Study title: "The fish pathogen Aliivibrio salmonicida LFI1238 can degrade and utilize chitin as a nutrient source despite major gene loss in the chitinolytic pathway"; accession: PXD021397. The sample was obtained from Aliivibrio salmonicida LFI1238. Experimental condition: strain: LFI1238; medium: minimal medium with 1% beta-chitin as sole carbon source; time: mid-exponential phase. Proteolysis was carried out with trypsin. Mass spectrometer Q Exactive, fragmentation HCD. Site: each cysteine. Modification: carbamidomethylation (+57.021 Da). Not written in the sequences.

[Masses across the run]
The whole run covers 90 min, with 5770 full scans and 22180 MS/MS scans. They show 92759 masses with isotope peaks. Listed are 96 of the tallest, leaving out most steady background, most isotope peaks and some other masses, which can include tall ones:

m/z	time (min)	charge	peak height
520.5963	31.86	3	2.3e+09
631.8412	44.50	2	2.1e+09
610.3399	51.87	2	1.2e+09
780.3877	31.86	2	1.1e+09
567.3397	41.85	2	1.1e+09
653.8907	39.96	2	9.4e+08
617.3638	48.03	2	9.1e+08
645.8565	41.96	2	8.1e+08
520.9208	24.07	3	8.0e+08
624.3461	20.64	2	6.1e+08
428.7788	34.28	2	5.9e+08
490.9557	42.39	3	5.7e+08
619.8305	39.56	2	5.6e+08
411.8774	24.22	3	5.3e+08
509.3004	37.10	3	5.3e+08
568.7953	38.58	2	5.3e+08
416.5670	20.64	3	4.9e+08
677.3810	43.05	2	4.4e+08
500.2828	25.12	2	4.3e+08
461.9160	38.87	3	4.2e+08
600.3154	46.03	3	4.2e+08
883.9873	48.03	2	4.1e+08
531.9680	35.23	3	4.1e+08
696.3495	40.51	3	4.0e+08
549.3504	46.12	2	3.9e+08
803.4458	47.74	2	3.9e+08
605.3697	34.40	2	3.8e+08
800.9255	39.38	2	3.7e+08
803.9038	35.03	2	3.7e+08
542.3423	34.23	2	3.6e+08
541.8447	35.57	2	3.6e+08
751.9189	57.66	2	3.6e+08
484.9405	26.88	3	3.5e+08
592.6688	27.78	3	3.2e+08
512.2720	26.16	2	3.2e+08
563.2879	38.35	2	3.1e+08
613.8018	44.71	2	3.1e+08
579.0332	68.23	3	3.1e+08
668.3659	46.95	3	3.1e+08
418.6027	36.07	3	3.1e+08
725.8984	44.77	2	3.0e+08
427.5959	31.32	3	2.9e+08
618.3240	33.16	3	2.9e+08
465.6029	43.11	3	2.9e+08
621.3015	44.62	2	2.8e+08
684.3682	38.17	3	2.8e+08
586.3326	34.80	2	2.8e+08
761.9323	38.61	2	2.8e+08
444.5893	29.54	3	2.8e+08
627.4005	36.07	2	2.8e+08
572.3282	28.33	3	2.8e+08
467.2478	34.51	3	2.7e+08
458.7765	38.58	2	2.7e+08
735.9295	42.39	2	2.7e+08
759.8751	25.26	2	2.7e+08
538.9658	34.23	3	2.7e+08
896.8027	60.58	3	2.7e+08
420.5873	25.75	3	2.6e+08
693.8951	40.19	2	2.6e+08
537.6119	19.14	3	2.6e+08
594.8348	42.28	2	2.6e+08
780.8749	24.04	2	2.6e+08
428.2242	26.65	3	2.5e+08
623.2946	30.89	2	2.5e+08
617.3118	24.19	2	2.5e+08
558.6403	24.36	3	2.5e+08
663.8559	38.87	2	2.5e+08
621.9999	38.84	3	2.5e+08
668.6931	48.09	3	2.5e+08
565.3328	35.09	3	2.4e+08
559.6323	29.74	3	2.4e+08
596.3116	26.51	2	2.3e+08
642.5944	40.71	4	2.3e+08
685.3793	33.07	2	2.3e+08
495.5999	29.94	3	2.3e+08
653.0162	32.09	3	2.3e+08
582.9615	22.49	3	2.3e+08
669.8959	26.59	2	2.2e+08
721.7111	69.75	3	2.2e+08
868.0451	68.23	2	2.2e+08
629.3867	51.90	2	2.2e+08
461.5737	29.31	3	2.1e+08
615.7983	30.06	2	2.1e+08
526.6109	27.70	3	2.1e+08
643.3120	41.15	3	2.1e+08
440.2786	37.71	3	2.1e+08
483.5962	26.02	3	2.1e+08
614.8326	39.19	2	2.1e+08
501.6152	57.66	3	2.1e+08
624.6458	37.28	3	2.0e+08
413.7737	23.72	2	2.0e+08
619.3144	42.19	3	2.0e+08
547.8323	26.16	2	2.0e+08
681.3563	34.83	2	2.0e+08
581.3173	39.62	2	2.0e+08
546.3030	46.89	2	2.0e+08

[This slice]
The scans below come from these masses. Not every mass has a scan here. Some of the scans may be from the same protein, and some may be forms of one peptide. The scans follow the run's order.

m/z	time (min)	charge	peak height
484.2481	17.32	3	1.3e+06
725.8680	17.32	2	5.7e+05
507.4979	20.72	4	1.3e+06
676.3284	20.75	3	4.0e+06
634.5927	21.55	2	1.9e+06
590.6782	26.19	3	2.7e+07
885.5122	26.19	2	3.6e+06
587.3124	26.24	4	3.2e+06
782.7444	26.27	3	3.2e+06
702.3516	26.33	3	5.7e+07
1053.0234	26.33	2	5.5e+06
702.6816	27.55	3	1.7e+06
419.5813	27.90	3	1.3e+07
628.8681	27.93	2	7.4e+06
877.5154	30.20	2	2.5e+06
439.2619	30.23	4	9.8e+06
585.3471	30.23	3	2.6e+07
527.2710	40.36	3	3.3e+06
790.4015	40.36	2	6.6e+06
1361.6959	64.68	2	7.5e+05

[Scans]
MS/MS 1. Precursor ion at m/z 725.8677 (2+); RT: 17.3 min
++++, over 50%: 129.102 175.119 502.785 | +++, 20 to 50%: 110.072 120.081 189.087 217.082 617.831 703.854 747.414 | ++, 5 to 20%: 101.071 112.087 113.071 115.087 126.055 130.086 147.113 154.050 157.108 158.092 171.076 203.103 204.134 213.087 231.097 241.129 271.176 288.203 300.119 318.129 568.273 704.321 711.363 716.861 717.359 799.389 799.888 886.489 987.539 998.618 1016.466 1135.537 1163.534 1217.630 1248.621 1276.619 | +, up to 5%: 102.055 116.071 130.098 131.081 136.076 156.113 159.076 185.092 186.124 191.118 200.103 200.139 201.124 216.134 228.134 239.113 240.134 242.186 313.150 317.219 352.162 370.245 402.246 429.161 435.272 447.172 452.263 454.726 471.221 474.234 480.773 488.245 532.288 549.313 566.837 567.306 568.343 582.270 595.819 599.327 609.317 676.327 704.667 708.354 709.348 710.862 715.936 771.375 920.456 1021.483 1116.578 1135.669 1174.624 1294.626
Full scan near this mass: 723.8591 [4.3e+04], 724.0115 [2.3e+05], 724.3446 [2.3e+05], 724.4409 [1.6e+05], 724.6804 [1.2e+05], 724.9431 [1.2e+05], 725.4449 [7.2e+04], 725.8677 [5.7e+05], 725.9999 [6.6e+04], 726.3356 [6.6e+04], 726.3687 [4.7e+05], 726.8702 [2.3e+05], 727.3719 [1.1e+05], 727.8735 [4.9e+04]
Best match: SETETRPTNFIR
Confidence in the match: confident
Assigned peaks:
102.06	immonium E
112.09	immonium R-NH3
120.08	immonium F
157.11	y1-H2O
158.09	y1-NH3
175.12	y1
189.09	a2
203.10	internal ET-CO
213.09	internal ET-H2O
217.08	b2
231.10	internal ET
271.18	y2-NH3
288.20	y2
300.12	b3-H2O
313.15	internal PTN
318.13	b3
429.16	b4-H2O
435.27	y3
447.17	b4
452.26	y7^2
488.25	internal TETR
502.79	y8^2
532.29	y4-NH3
549.31	y4
567.31	y9^2
582.27	b10^2
609.32	y10-NH3^2
617.83	y10^2
676.33	a6
704.32	b6
716.86	p-H2O^2
717.36	p-NH3^2
747.41	y6
886.49	y7-NH3
987.54	y8-NH3
1016.47	b9
1116.58	y9-NH3
1135.54	a10
1163.53	b10
1217.63	y10-NH3
1248.62	a11
1276.62	b11

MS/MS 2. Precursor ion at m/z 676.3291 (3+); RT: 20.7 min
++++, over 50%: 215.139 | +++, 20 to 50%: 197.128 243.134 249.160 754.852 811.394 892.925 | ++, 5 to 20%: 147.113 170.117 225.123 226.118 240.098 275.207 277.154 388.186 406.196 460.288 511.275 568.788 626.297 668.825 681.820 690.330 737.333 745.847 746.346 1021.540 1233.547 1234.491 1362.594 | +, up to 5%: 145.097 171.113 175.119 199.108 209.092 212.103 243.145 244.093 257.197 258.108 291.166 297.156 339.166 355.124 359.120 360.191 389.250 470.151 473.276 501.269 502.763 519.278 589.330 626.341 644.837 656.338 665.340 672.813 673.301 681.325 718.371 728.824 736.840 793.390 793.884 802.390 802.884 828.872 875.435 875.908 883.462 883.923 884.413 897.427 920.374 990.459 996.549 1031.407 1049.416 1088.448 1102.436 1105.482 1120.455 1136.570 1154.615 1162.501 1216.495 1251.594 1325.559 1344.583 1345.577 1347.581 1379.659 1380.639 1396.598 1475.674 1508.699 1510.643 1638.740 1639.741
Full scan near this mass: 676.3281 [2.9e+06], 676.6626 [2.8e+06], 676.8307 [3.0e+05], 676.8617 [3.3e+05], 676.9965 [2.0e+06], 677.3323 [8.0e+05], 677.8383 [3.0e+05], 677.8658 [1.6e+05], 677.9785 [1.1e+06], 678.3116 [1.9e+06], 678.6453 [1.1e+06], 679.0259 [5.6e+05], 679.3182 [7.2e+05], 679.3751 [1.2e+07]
Best match: EIYIEQDDFREEANKK
Confidence in the match: confident
Assigned peaks:
147.11	y1
215.14	a2
225.12	b2-H2O
240.10	internal EQ-H2O
243.13	b2
243.15	internal NK
244.09	internal QD
249.16	internal IY-CO
257.20	y2-H2O
258.11	internal EQ
275.21	y2
277.15	internal IY
359.12	internal QDD
388.19	b3-H2O
389.25	y3
406.20	b3
460.29	y4
501.27	b4-H2O
502.76	y8-NH3^2
511.28	y8^2
519.28	b4
568.79	y9^2
589.33	y5
626.30	y10^2
681.33	y11-H2O^2
681.82	y11-NH3^2
690.33	y11^2
718.37	y6
745.85	y12-H2O^2
746.35	y12-H2O^2 13C
754.85	y12^2
802.39	y13-H2O^2
802.88	y13-NH3^2
811.39	y13^2
883.92	y14-H2O^2
884.41	y14-NH3^2
892.93	y14^2
1021.54	y8
1136.57	y9
1251.59	y10
1379.66	y11
1508.70	y12
1638.74	b13
1639.74	b13 13C
Probably co-isolated: TPSALQVHLDSGK (2+, m/z 676.86): b2 199.11, y3 291.17, y6 656.34, y8 883.46, y9 996.55, y11 1154.62

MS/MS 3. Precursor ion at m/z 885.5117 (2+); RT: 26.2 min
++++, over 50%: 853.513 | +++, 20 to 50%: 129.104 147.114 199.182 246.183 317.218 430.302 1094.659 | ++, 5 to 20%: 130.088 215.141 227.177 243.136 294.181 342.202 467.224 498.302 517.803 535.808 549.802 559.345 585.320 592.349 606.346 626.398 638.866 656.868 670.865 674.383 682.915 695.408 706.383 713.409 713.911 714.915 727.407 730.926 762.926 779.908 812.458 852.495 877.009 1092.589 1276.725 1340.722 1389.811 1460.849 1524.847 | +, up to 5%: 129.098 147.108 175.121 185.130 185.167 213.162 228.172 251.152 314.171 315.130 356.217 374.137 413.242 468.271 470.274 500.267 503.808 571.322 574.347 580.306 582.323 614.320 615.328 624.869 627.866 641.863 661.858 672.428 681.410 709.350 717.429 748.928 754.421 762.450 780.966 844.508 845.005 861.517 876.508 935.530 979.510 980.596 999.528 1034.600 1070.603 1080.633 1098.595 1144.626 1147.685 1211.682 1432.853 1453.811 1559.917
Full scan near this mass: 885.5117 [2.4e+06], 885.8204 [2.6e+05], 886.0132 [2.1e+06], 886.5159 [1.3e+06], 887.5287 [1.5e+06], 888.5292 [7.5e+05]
Best match: LIDRKPEM[Oxidation]VIELAVK
Confidence in the match: confident
Assigned peaks:
129.10	y1-H2O
130.09	y1-NH3
147.11	y1
185.17	internal VI-CO
199.18	a2
213.16	internal VI
215.14	internal IE-CO
227.18	b2
228.17	y2-H2O
243.14	internal IE
246.18	y2
314.17	internal ELA
317.22	y3
342.20	b3
356.22	internal IEL
374.14	internal PEM[Oxidation]
413.24	internal ELAV
430.30	y4
498.30	b4
500.27	b8^2
549.80	b9^2
559.35	y5
606.35	b10^2
626.40	b5
661.86	b11-H2O^2
670.87	b11^2
672.43	y6
682.92	y12-CH4SO^2
714.92	y12^2
727.41	b12^2
762.93	b13^2
812.46	b14^2
852.50	b7
853.51	p-CH4SO^2
876.51	p-H2O^2
877.01	p-H2O^2 13C
935.53	b8-CH4SO
999.53	b8
1034.60	b9-CH4SO
1070.60	a9
1080.63	y10-CH4SO
1098.60	b9
1144.63	y10
1147.69	b10-CH4SO
1211.68	b10
1276.73	b11-CH4SO
1340.72	b11
1389.81	b12-CH4SO
1453.81	b12
1460.85	b13-CH4SO
1524.85	b13
1559.92	b14-CH4SO

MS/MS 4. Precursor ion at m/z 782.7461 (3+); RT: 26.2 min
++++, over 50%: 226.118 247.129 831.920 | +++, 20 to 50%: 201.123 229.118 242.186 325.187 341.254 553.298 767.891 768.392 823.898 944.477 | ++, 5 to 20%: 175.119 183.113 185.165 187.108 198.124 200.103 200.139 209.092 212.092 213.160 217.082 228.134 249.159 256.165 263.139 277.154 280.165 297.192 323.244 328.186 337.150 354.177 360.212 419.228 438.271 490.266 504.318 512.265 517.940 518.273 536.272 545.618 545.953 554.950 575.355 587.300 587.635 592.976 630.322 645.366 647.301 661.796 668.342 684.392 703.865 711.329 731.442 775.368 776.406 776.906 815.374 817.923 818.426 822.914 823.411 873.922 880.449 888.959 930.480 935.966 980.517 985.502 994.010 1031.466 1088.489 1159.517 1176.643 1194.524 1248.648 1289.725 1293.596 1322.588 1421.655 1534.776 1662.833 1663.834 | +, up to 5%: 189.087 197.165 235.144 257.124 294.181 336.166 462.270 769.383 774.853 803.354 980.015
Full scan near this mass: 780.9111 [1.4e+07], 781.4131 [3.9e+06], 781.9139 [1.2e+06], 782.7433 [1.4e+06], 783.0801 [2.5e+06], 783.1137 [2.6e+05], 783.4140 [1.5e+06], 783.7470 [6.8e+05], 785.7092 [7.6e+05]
Best match: LKVYAGVEHNHSAQQPQVLDI
Confidence in the match: confident
Assigned peaks:
228.13	internal AGV
229.12	y2-H2O
242.19	b2
247.13	y2
323.24	b3-H2O
325.19	internal PQV
328.19	internal VLD
341.25	b3
354.18	internal QQP
360.21	y3
438.27	internal PQVL
462.27	internal KVYA
490.27	b9-H2O^2
504.32	b4
553.30	internal PQVLD
575.36	b5
668.34	b12^2
684.39	y6
703.87	b13^2
731.44	b7
767.89	b14^2
768.39	b14^2 13C
822.91	b15-H2O^2
823.41	b15-NH3^2
831.92	b15^2
880.45	b16^2
935.97	b17-NH3^2
944.48	b17^2
980.52	b9-NH3
985.50	b18-NH3^2
994.01	b18^2
1248.65	b11
1534.78	b14
1662.83	b15
1663.83	b15 13C

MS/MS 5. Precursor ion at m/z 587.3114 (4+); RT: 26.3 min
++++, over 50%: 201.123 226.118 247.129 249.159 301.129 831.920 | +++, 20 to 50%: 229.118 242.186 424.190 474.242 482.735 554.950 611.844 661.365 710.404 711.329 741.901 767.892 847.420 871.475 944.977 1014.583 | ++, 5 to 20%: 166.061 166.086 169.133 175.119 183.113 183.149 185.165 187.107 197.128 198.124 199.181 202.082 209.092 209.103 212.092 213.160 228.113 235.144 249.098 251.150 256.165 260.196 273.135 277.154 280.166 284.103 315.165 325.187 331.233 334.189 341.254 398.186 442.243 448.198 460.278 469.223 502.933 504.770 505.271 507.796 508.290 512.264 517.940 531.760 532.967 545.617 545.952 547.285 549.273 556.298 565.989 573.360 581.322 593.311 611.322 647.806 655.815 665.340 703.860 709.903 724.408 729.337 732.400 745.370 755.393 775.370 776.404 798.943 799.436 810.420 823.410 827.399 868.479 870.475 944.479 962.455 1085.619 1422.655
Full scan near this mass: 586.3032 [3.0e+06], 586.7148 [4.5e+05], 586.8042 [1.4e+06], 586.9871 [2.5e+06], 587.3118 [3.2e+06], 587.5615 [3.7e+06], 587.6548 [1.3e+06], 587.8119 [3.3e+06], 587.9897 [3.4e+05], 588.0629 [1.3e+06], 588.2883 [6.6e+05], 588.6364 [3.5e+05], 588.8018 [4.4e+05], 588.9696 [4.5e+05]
The same neutral mass as scan 4, in a different charge state and at about the same time. Shared peaks include that scan's b2, b3, b13^2, b14^2, b15^2, b17^2 and y2.
Best match: LKVYAGVEHNHSAQQPQVLDI
Confidence in the match: fairly confident
Assigned peaks:
229.12	y2-H2O
242.19	b2
247.13	y2
325.19	internal PQV
341.25	b3
512.26	b14^3
554.95	b15^3
556.30	b10^2
703.86	b13^2
767.89	b14^2
823.41	b15-NH3^2
831.92	b15^2
944.48	b17^2
944.98	b17^2 13C
Probably co-isolated: YIM[Oxidation]LHAPTDKLEAIK (3+, m/z 586.99): y2 260.20, b2 277.15, y3 331.23, b3 424.19, y4 460.28, y5 573.36, b6 745.37, y9 1014.58, y10 1085.62

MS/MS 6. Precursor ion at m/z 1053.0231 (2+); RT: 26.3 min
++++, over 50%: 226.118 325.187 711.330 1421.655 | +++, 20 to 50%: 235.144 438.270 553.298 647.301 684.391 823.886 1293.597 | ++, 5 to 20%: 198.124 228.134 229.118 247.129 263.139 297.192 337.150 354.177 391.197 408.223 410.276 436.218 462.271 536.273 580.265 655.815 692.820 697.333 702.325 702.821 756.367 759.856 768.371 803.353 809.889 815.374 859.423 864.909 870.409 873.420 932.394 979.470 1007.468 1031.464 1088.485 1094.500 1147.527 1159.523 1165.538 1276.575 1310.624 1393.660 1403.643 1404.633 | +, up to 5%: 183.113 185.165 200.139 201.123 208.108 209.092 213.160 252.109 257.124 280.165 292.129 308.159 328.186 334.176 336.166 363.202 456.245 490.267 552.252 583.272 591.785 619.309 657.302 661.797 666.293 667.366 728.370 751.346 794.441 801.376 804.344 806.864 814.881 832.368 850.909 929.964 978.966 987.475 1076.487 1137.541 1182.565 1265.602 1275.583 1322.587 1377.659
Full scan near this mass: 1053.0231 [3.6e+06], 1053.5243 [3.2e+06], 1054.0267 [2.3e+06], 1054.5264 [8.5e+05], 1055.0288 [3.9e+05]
Compared with scan 4, the neutral mass is about 241.18 Da lighter. Shared peaks include scan 4's y2 and y6. Shifted by that mass, divided by the ion's charge: scan 4's b4 to 263.14 (b2 here), b5 to 334.18 (b3 here), b7 to 490.27 (b5 here), b11 to 1007.47 (b9 here), b13^2 to 583.27 (b11^2 here).
Best match: VYAGVEHNHSAQQPQVLDI
Confidence in the match: confident
Assigned peaks:
185.17	internal VL-CO
198.12	internal QP-CO
200.14	internal QV-CO
213.16	internal VL
226.12	internal QP
228.13	internal QV
229.12	y2-H2O
235.14	a2
247.13	y2
252.11	internal HN
257.12	internal QQ
263.14	b2
292.13	internal YAG
325.19	internal PQV
328.19	internal VLD
334.18	b3
354.18	internal QQP
363.20	a4
391.20	b4
438.27	internal PQVL
456.25	internal QVLD
462.27	a5
490.27	b5
553.30	internal PQVLD
583.27	b11^2
619.31	b6
647.30	b12^2
667.37	y6-NH3
684.39	y6
702.33	b13-H2O^2
702.82	b13-NH3^2
711.33	b13^2
728.37	a7
751.35	b14-NH3^2
756.37	b7
759.86	b14^2
794.44	y7-H2O
814.88	b15-H2O^2
815.37	b15-NH3^2
823.89	b15^2
864.91	b16-NH3^2
870.41	b8
873.42	b16^2
929.96	b17^2
978.97	b18-NH3^2
979.47	a9
987.48	b18^2
1007.47	b9
1076.49	b10-H2O
1094.50	b10
1137.54	a11
1147.53	b11-H2O
1165.54	b11
1265.60	a12
1275.58	b12-H2O
1276.58	b12-NH3
1293.60	b12
1393.66	a13
1403.64	b13-H2O
1404.63	b13-NH3
1421.66	b13

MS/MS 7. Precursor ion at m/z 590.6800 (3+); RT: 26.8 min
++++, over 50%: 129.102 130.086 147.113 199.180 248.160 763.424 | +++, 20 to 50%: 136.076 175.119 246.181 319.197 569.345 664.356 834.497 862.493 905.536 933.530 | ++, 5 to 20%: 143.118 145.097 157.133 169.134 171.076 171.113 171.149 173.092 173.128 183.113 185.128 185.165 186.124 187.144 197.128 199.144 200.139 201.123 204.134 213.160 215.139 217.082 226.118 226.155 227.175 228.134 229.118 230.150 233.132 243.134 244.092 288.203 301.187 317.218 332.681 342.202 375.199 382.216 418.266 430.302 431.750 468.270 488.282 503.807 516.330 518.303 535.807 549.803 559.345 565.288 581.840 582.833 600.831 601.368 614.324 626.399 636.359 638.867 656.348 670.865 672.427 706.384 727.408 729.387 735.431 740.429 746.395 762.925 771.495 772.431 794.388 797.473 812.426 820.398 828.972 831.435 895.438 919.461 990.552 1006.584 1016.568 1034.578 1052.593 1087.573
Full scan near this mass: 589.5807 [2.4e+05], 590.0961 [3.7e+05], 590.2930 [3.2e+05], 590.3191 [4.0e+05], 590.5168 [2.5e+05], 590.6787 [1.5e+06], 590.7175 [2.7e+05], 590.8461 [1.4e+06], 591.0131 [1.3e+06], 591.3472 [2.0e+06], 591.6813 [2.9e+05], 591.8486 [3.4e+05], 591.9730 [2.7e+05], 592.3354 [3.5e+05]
Same neutral mass as scan 3, in a different charge state. The peaks in common include scan 3's b12^2, b13^2, y1, y2, y3, y4, y5 and y6.
Best match: LIDRKPEM[Oxidation]VIELAVK
Confidence in the match: confident
Assigned peaks:
129.10	y1-H2O
130.09	y1-NH3
147.11	y1
199.18	a2
227.18	b2
246.18	y2
317.22	y3
342.20	b3
430.30	y4
549.80	b9^2
559.35	y5
569.35	p-CH4SO^3
626.40	b5
670.87	b11^2
672.43	y6
727.41	b12^2
740.43	y13-CH4SO^2
762.93	b13^2
763.42	y13-H2O^2
771.50	y7
772.43	y13^2
828.97	y14^2
Probably co-isolated: RGFGFVVVATK (2+, m/z 590.85): y2 248.16, y3 319.20, y4 418.27, b5 565.29, b6 664.36, b8 862.49, b9 933.53, b10 1034.58

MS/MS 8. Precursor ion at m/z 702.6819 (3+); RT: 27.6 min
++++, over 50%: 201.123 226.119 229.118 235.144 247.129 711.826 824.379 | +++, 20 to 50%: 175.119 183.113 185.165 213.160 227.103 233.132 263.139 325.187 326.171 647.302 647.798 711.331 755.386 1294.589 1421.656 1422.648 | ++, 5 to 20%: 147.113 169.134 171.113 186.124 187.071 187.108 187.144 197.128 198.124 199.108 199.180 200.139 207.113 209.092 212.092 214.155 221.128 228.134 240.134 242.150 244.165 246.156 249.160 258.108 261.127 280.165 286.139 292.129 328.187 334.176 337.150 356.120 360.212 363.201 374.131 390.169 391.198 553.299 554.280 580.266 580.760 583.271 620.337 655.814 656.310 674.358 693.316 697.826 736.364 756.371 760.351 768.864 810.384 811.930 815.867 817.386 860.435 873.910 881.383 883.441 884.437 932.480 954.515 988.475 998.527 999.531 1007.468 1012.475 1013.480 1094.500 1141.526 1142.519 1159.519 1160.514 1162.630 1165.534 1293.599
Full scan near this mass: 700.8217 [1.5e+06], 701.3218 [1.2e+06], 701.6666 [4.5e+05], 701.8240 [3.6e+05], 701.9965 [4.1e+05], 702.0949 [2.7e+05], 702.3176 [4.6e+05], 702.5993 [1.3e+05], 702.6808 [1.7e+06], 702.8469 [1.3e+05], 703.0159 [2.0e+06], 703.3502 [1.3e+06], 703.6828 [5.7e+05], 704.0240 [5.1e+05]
Against scan 6, the neutral mass is about 0.99 Da heavier. The peaks in common include scan 6's b7, b9, b10, b11, b11^2, b12, b12^2 and y2. Moved by the same mass, divided by the ion's charge: scan 6's b13 to 1422.65, b13^2 to 711.83, b14^2 to 760.35, b15^2 to 824.38, b16^2 to 873.91.
Best match: VYAGVEHNHSAQQ[Deamidated]PQVLDI
Confidence in the match: leaning
Close rivals: VYAGVEHNHSAQ[Deamidated]QPQVLDI (doubtful); VYAGVEHNHSAQQPQ[Deamidated]VLDI (doubtful)
The doubt is over which residue is modified.
Assigned peaks (best match):
228.13	internal AGV
229.12	y2-H2O
235.14	a2
247.13	y2
263.14	b2
286.14	internal GVE
292.13	internal YAG
325.19	internal PQV
328.19	internal VLD
334.18	b3
360.21	y3
363.20	a4
391.20	b4
553.30	internal PQVLD
583.27	b11^2
647.30	b12^2
647.80	b12^2 13C
711.83	b13^2
756.37	b7
760.35	b14^2
815.87	b15-NH3^2
824.38	b15^2
873.91	b16^2
1007.47	b9
1094.50	b10
1165.53	b11
1293.60	b12
1422.65	b13

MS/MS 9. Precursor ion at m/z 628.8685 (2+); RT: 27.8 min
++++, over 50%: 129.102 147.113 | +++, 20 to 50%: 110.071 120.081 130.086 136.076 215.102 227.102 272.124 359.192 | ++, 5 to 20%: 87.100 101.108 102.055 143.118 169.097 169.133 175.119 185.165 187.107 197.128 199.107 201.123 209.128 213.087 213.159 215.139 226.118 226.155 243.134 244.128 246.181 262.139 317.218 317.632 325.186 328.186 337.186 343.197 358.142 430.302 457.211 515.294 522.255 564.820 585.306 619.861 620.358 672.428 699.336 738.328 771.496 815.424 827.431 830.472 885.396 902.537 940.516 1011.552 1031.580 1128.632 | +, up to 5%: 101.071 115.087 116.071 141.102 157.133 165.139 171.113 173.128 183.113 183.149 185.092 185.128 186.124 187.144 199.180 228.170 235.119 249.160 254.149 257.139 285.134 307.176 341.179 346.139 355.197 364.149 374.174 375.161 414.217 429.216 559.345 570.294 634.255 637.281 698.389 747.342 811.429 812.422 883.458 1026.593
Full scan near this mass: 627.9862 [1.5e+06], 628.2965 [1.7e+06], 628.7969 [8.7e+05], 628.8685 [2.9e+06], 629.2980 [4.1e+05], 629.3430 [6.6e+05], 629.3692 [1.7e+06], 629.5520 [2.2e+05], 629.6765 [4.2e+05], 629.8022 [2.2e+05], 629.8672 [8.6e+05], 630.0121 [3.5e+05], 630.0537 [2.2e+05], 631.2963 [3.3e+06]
Relative to scan 3, the neutral mass is about 513.29 Da lighter. The peaks in common include that scan's y1, y2, y3, y4, y5 and y6. Shifted by that mass, divided by the ion's charge: that scan's b9 to 585.31 (b5 here), b10 to 698.39 (b6 here), b11 to 827.43 (b7 here), b11^2 to 414.22 (b7^2 here), b12 to 940.52 (b8 here).
Best match: KPEMVIELAVK
Confidence in the match: confident
Assigned peaks:
101.11	a1
102.06	immonium E
129.10	y1-H2O
130.09	y1-NH3
147.11	y1
209.13	b2-NH3
226.16	b2
228.17	y2-H2O
246.18	y2
317.22	y3
337.19	b3-H2O
355.20	b3
358.14	internal PEM
414.22	b7^2
430.30	y4
457.21	internal PEMV
559.35	y5
564.82	y10^2
570.29	internal PEMVI
585.31	b5
619.86	p-H2O^2
620.36	p-NH3^2
672.43	y6
698.39	b6
699.34	internal PEMVIE
771.50	y7
827.43	b7
902.54	y8
940.52	b8
1011.55	b9
1031.58	y9
1128.63	y10

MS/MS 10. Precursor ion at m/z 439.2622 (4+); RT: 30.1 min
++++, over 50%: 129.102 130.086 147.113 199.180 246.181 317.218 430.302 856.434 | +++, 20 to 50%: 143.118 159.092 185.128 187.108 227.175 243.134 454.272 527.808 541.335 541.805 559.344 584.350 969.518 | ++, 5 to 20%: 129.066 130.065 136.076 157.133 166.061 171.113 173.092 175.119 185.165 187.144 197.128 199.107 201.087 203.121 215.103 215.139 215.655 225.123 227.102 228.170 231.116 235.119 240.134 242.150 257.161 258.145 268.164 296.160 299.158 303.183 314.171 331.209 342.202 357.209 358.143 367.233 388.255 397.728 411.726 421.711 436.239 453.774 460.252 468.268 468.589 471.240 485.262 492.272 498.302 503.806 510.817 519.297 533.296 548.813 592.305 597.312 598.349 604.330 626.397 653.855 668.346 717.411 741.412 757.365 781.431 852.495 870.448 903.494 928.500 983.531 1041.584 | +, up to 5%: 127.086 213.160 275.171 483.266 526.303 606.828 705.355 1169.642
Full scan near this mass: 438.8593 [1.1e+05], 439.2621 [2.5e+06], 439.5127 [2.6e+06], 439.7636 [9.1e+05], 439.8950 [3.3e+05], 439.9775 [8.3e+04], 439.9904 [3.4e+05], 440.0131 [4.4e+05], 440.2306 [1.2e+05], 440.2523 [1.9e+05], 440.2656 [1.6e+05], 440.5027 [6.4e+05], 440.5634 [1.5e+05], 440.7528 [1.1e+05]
Compared with scan 3, the neutral mass is about 15.99 Da lighter. Recurring here: scan 3's b4, b5, b7, y1, y2, y3, y4 and y5. Moved by the same mass, divided by the ion's charge: that scan's b8 to 983.53, b8^2 to 492.27, b9^2 to 541.81, b10^2 to 598.35.
Best match: LIDRKPEMVIELAVK
Confidence in the match: confident
Assigned peaks:
129.10	y1-H2O
130.09	y1-NH3
143.12	internal AV-CO
147.11	y1
157.13	internal LA-CO
171.11	internal AV
185.13	internal LA
185.17	internal VI-CO
199.11	internal PE-CO
199.18	a2
203.12	internal MV-CO
213.16	internal VI
215.14	internal IE-CO
215.66	y4^2
225.12	internal IE-H2O
227.10	internal PE
227.18	b2
228.17	y2-H2O
231.12	internal MV
243.13	internal IE
246.18	y2
296.16	internal ELA-H2O
314.17	internal ELA
317.22	y3
342.20	b3
358.14	internal PEM
430.30	y4
483.27	b8-H2O^2
492.27	b8^2
498.30	b4
533.30	b9-NH3^2
541.34	y5-H2O
541.81	b9^2
559.34	y5
598.35	b10^2
626.40	b5
852.50	b7
983.53	b8

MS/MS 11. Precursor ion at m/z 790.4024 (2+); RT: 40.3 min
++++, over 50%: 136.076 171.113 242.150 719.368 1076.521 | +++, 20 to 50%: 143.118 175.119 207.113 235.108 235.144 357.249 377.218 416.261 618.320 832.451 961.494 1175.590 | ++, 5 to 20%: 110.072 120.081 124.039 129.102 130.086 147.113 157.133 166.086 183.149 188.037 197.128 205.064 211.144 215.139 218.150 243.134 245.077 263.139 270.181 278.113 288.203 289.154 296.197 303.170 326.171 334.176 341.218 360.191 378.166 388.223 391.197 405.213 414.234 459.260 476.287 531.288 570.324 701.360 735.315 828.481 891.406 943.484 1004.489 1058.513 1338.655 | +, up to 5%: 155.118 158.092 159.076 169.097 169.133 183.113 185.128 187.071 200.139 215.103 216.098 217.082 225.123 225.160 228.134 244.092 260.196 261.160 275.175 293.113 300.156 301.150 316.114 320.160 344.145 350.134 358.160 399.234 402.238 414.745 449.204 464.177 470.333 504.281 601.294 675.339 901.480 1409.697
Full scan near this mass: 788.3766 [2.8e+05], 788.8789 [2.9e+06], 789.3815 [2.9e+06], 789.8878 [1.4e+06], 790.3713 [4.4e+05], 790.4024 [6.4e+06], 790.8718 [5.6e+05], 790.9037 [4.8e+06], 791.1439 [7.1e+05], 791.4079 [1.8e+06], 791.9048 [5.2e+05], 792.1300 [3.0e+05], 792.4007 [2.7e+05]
Best match: GLAYVDELTSDQIR
Confidence in the match: confident
Assigned peaks:
136.08	immonium Y
143.12	a2
157.13	internal LA-CO
158.09	y1-NH3
171.11	b2
175.12	y1
185.13	internal LA
197.13	internal LT-H2O
207.11	internal AY-CO
215.10	internal VD
215.14	internal LT
216.10	internal DQ-CO
217.08	internal DE-CO
225.12	internal EL-H2O
235.11	internal AY
235.14	internal YV-CO
242.15	b3
243.13	internal EL
244.09	internal DQ
245.08	internal DE
263.14	internal YV
288.20	y2
334.18	internal AYV
344.15	internal VDE
358.16	internal DEL
377.22	a4
378.17	internal YVD
399.23	y3-NH3
405.21	b4
416.26	y3
449.20	internal AYVD
476.29	a5
504.28	b5
531.29	y4
601.29	b6-H2O
618.32	y5
701.36	y6-H2O
719.37	y6
832.45	y7
943.48	y8-H2O
961.49	y8
1058.51	y9-H2O
1076.52	y9
1175.59	y10
1338.66	y11
1409.70	y12

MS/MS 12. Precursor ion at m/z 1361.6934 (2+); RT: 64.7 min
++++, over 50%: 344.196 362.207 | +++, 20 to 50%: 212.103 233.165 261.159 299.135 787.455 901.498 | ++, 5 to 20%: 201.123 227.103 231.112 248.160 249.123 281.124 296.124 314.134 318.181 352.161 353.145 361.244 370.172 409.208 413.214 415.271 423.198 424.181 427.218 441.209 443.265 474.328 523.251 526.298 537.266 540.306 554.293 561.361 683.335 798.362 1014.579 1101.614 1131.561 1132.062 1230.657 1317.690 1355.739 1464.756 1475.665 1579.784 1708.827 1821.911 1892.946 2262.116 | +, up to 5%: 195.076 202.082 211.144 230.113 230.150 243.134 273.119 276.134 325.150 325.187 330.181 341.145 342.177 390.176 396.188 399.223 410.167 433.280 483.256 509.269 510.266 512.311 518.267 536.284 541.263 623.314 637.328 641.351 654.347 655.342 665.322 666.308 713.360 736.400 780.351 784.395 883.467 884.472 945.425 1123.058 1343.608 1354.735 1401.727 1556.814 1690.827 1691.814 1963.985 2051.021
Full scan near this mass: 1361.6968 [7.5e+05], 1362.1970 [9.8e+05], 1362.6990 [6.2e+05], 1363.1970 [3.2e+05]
Best match: LFTVPNSAALEDFSESINPESLITK
Confidence in the match: confident
Assigned peaks:
201.12	internal TV
202.08	internal NS
212.10	internal PN
227.10	internal PE
230.11	internal SAA
230.15	y2-H2O
231.11	internal FT-H2O
233.17	a2
243.13	internal LE
248.16	y2
249.12	internal FT
261.16	b2
273.12	internal NSA
281.12	internal PNS-H2O
296.12	internal PES-H2O
299.14	internal PNS
314.13	internal PES
325.19	internal INP
341.15	internal NPE
344.20	b3-H2O
361.24	y3
362.21	b3
370.17	internal PNSA
427.22	internal PESL
441.21	internal PNSAA
443.27	b4-H2O
474.33	y4
540.31	internal PESLI
554.29	internal PNSAAL
561.36	y5
641.35	internal PESLIT
655.34	b6-NH3
787.46	y7
883.47	b9-H2O
884.47	y8-NH3
901.50	y8
1101.61	y10
1131.56	y21^2
1132.06	y21^2 13C
1230.66	y11
1317.69	y12
1464.76	y13
1579.78	y14
1892.95	y17
1963.99	y18
2051.02	y19
2262.12	y21

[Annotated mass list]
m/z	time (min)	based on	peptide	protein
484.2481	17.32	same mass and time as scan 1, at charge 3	SETETRPTNFIR	glnS
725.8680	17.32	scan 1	SETETRPTNFIR	glnS
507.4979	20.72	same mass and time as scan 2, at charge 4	EIYIEQDDFREEANKK	glnS
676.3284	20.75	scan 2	EIYIEQDDFREEANKK	glnS
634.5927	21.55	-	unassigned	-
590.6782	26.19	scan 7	LIDRKPEM[Oxidation]VIELAVK	rplM
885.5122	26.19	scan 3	LIDRKPEM[Oxidation]VIELAVK	rplM
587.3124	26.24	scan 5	LKVYAGVEHNHSAQQPQVLDI	rplM
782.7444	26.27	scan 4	LKVYAGVEHNHSAQQPQVLDI	rplM
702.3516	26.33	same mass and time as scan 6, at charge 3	VYAGVEHNHSAQQPQVLDI	rplM
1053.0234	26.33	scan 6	VYAGVEHNHSAQQPQVLDI	rplM
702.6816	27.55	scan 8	VYAGVEHNHSAQQ[Deamidated]PQVLDI (site uncertain)	rplM
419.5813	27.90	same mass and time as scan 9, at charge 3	KPEMVIELAVK	rplM
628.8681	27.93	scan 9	KPEMVIELAVK	rplM
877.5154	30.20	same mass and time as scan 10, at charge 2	LIDRKPEMVIELAVK	rplM
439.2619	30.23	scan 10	LIDRKPEMVIELAVK	rplM
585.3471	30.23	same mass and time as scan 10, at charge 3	LIDRKPEMVIELAVK	rplM
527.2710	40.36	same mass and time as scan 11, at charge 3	GLAYVDELTSDQIR	glnS
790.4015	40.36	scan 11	GLAYVDELTSDQIR	glnS
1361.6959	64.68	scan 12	LFTVPNSAALEDFSESINPESLITK	glnS

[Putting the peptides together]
- Scans 1, 2, 11 and 12: 4 peptides of Glutamine--tRNA ligase (glnS, B6EHL7). These scans cover residues 2-13, 118-131, 386-401 and 477-501 of its 552 residues.
- Scans 3, 4, 5, 6, 7, 8, 9 and 10: 4 peptides of Large ribosomal subunit protein uL13 (rplM, B6ELJ5). These scans cover residues 92-106 and 122-142 of its 142 residues.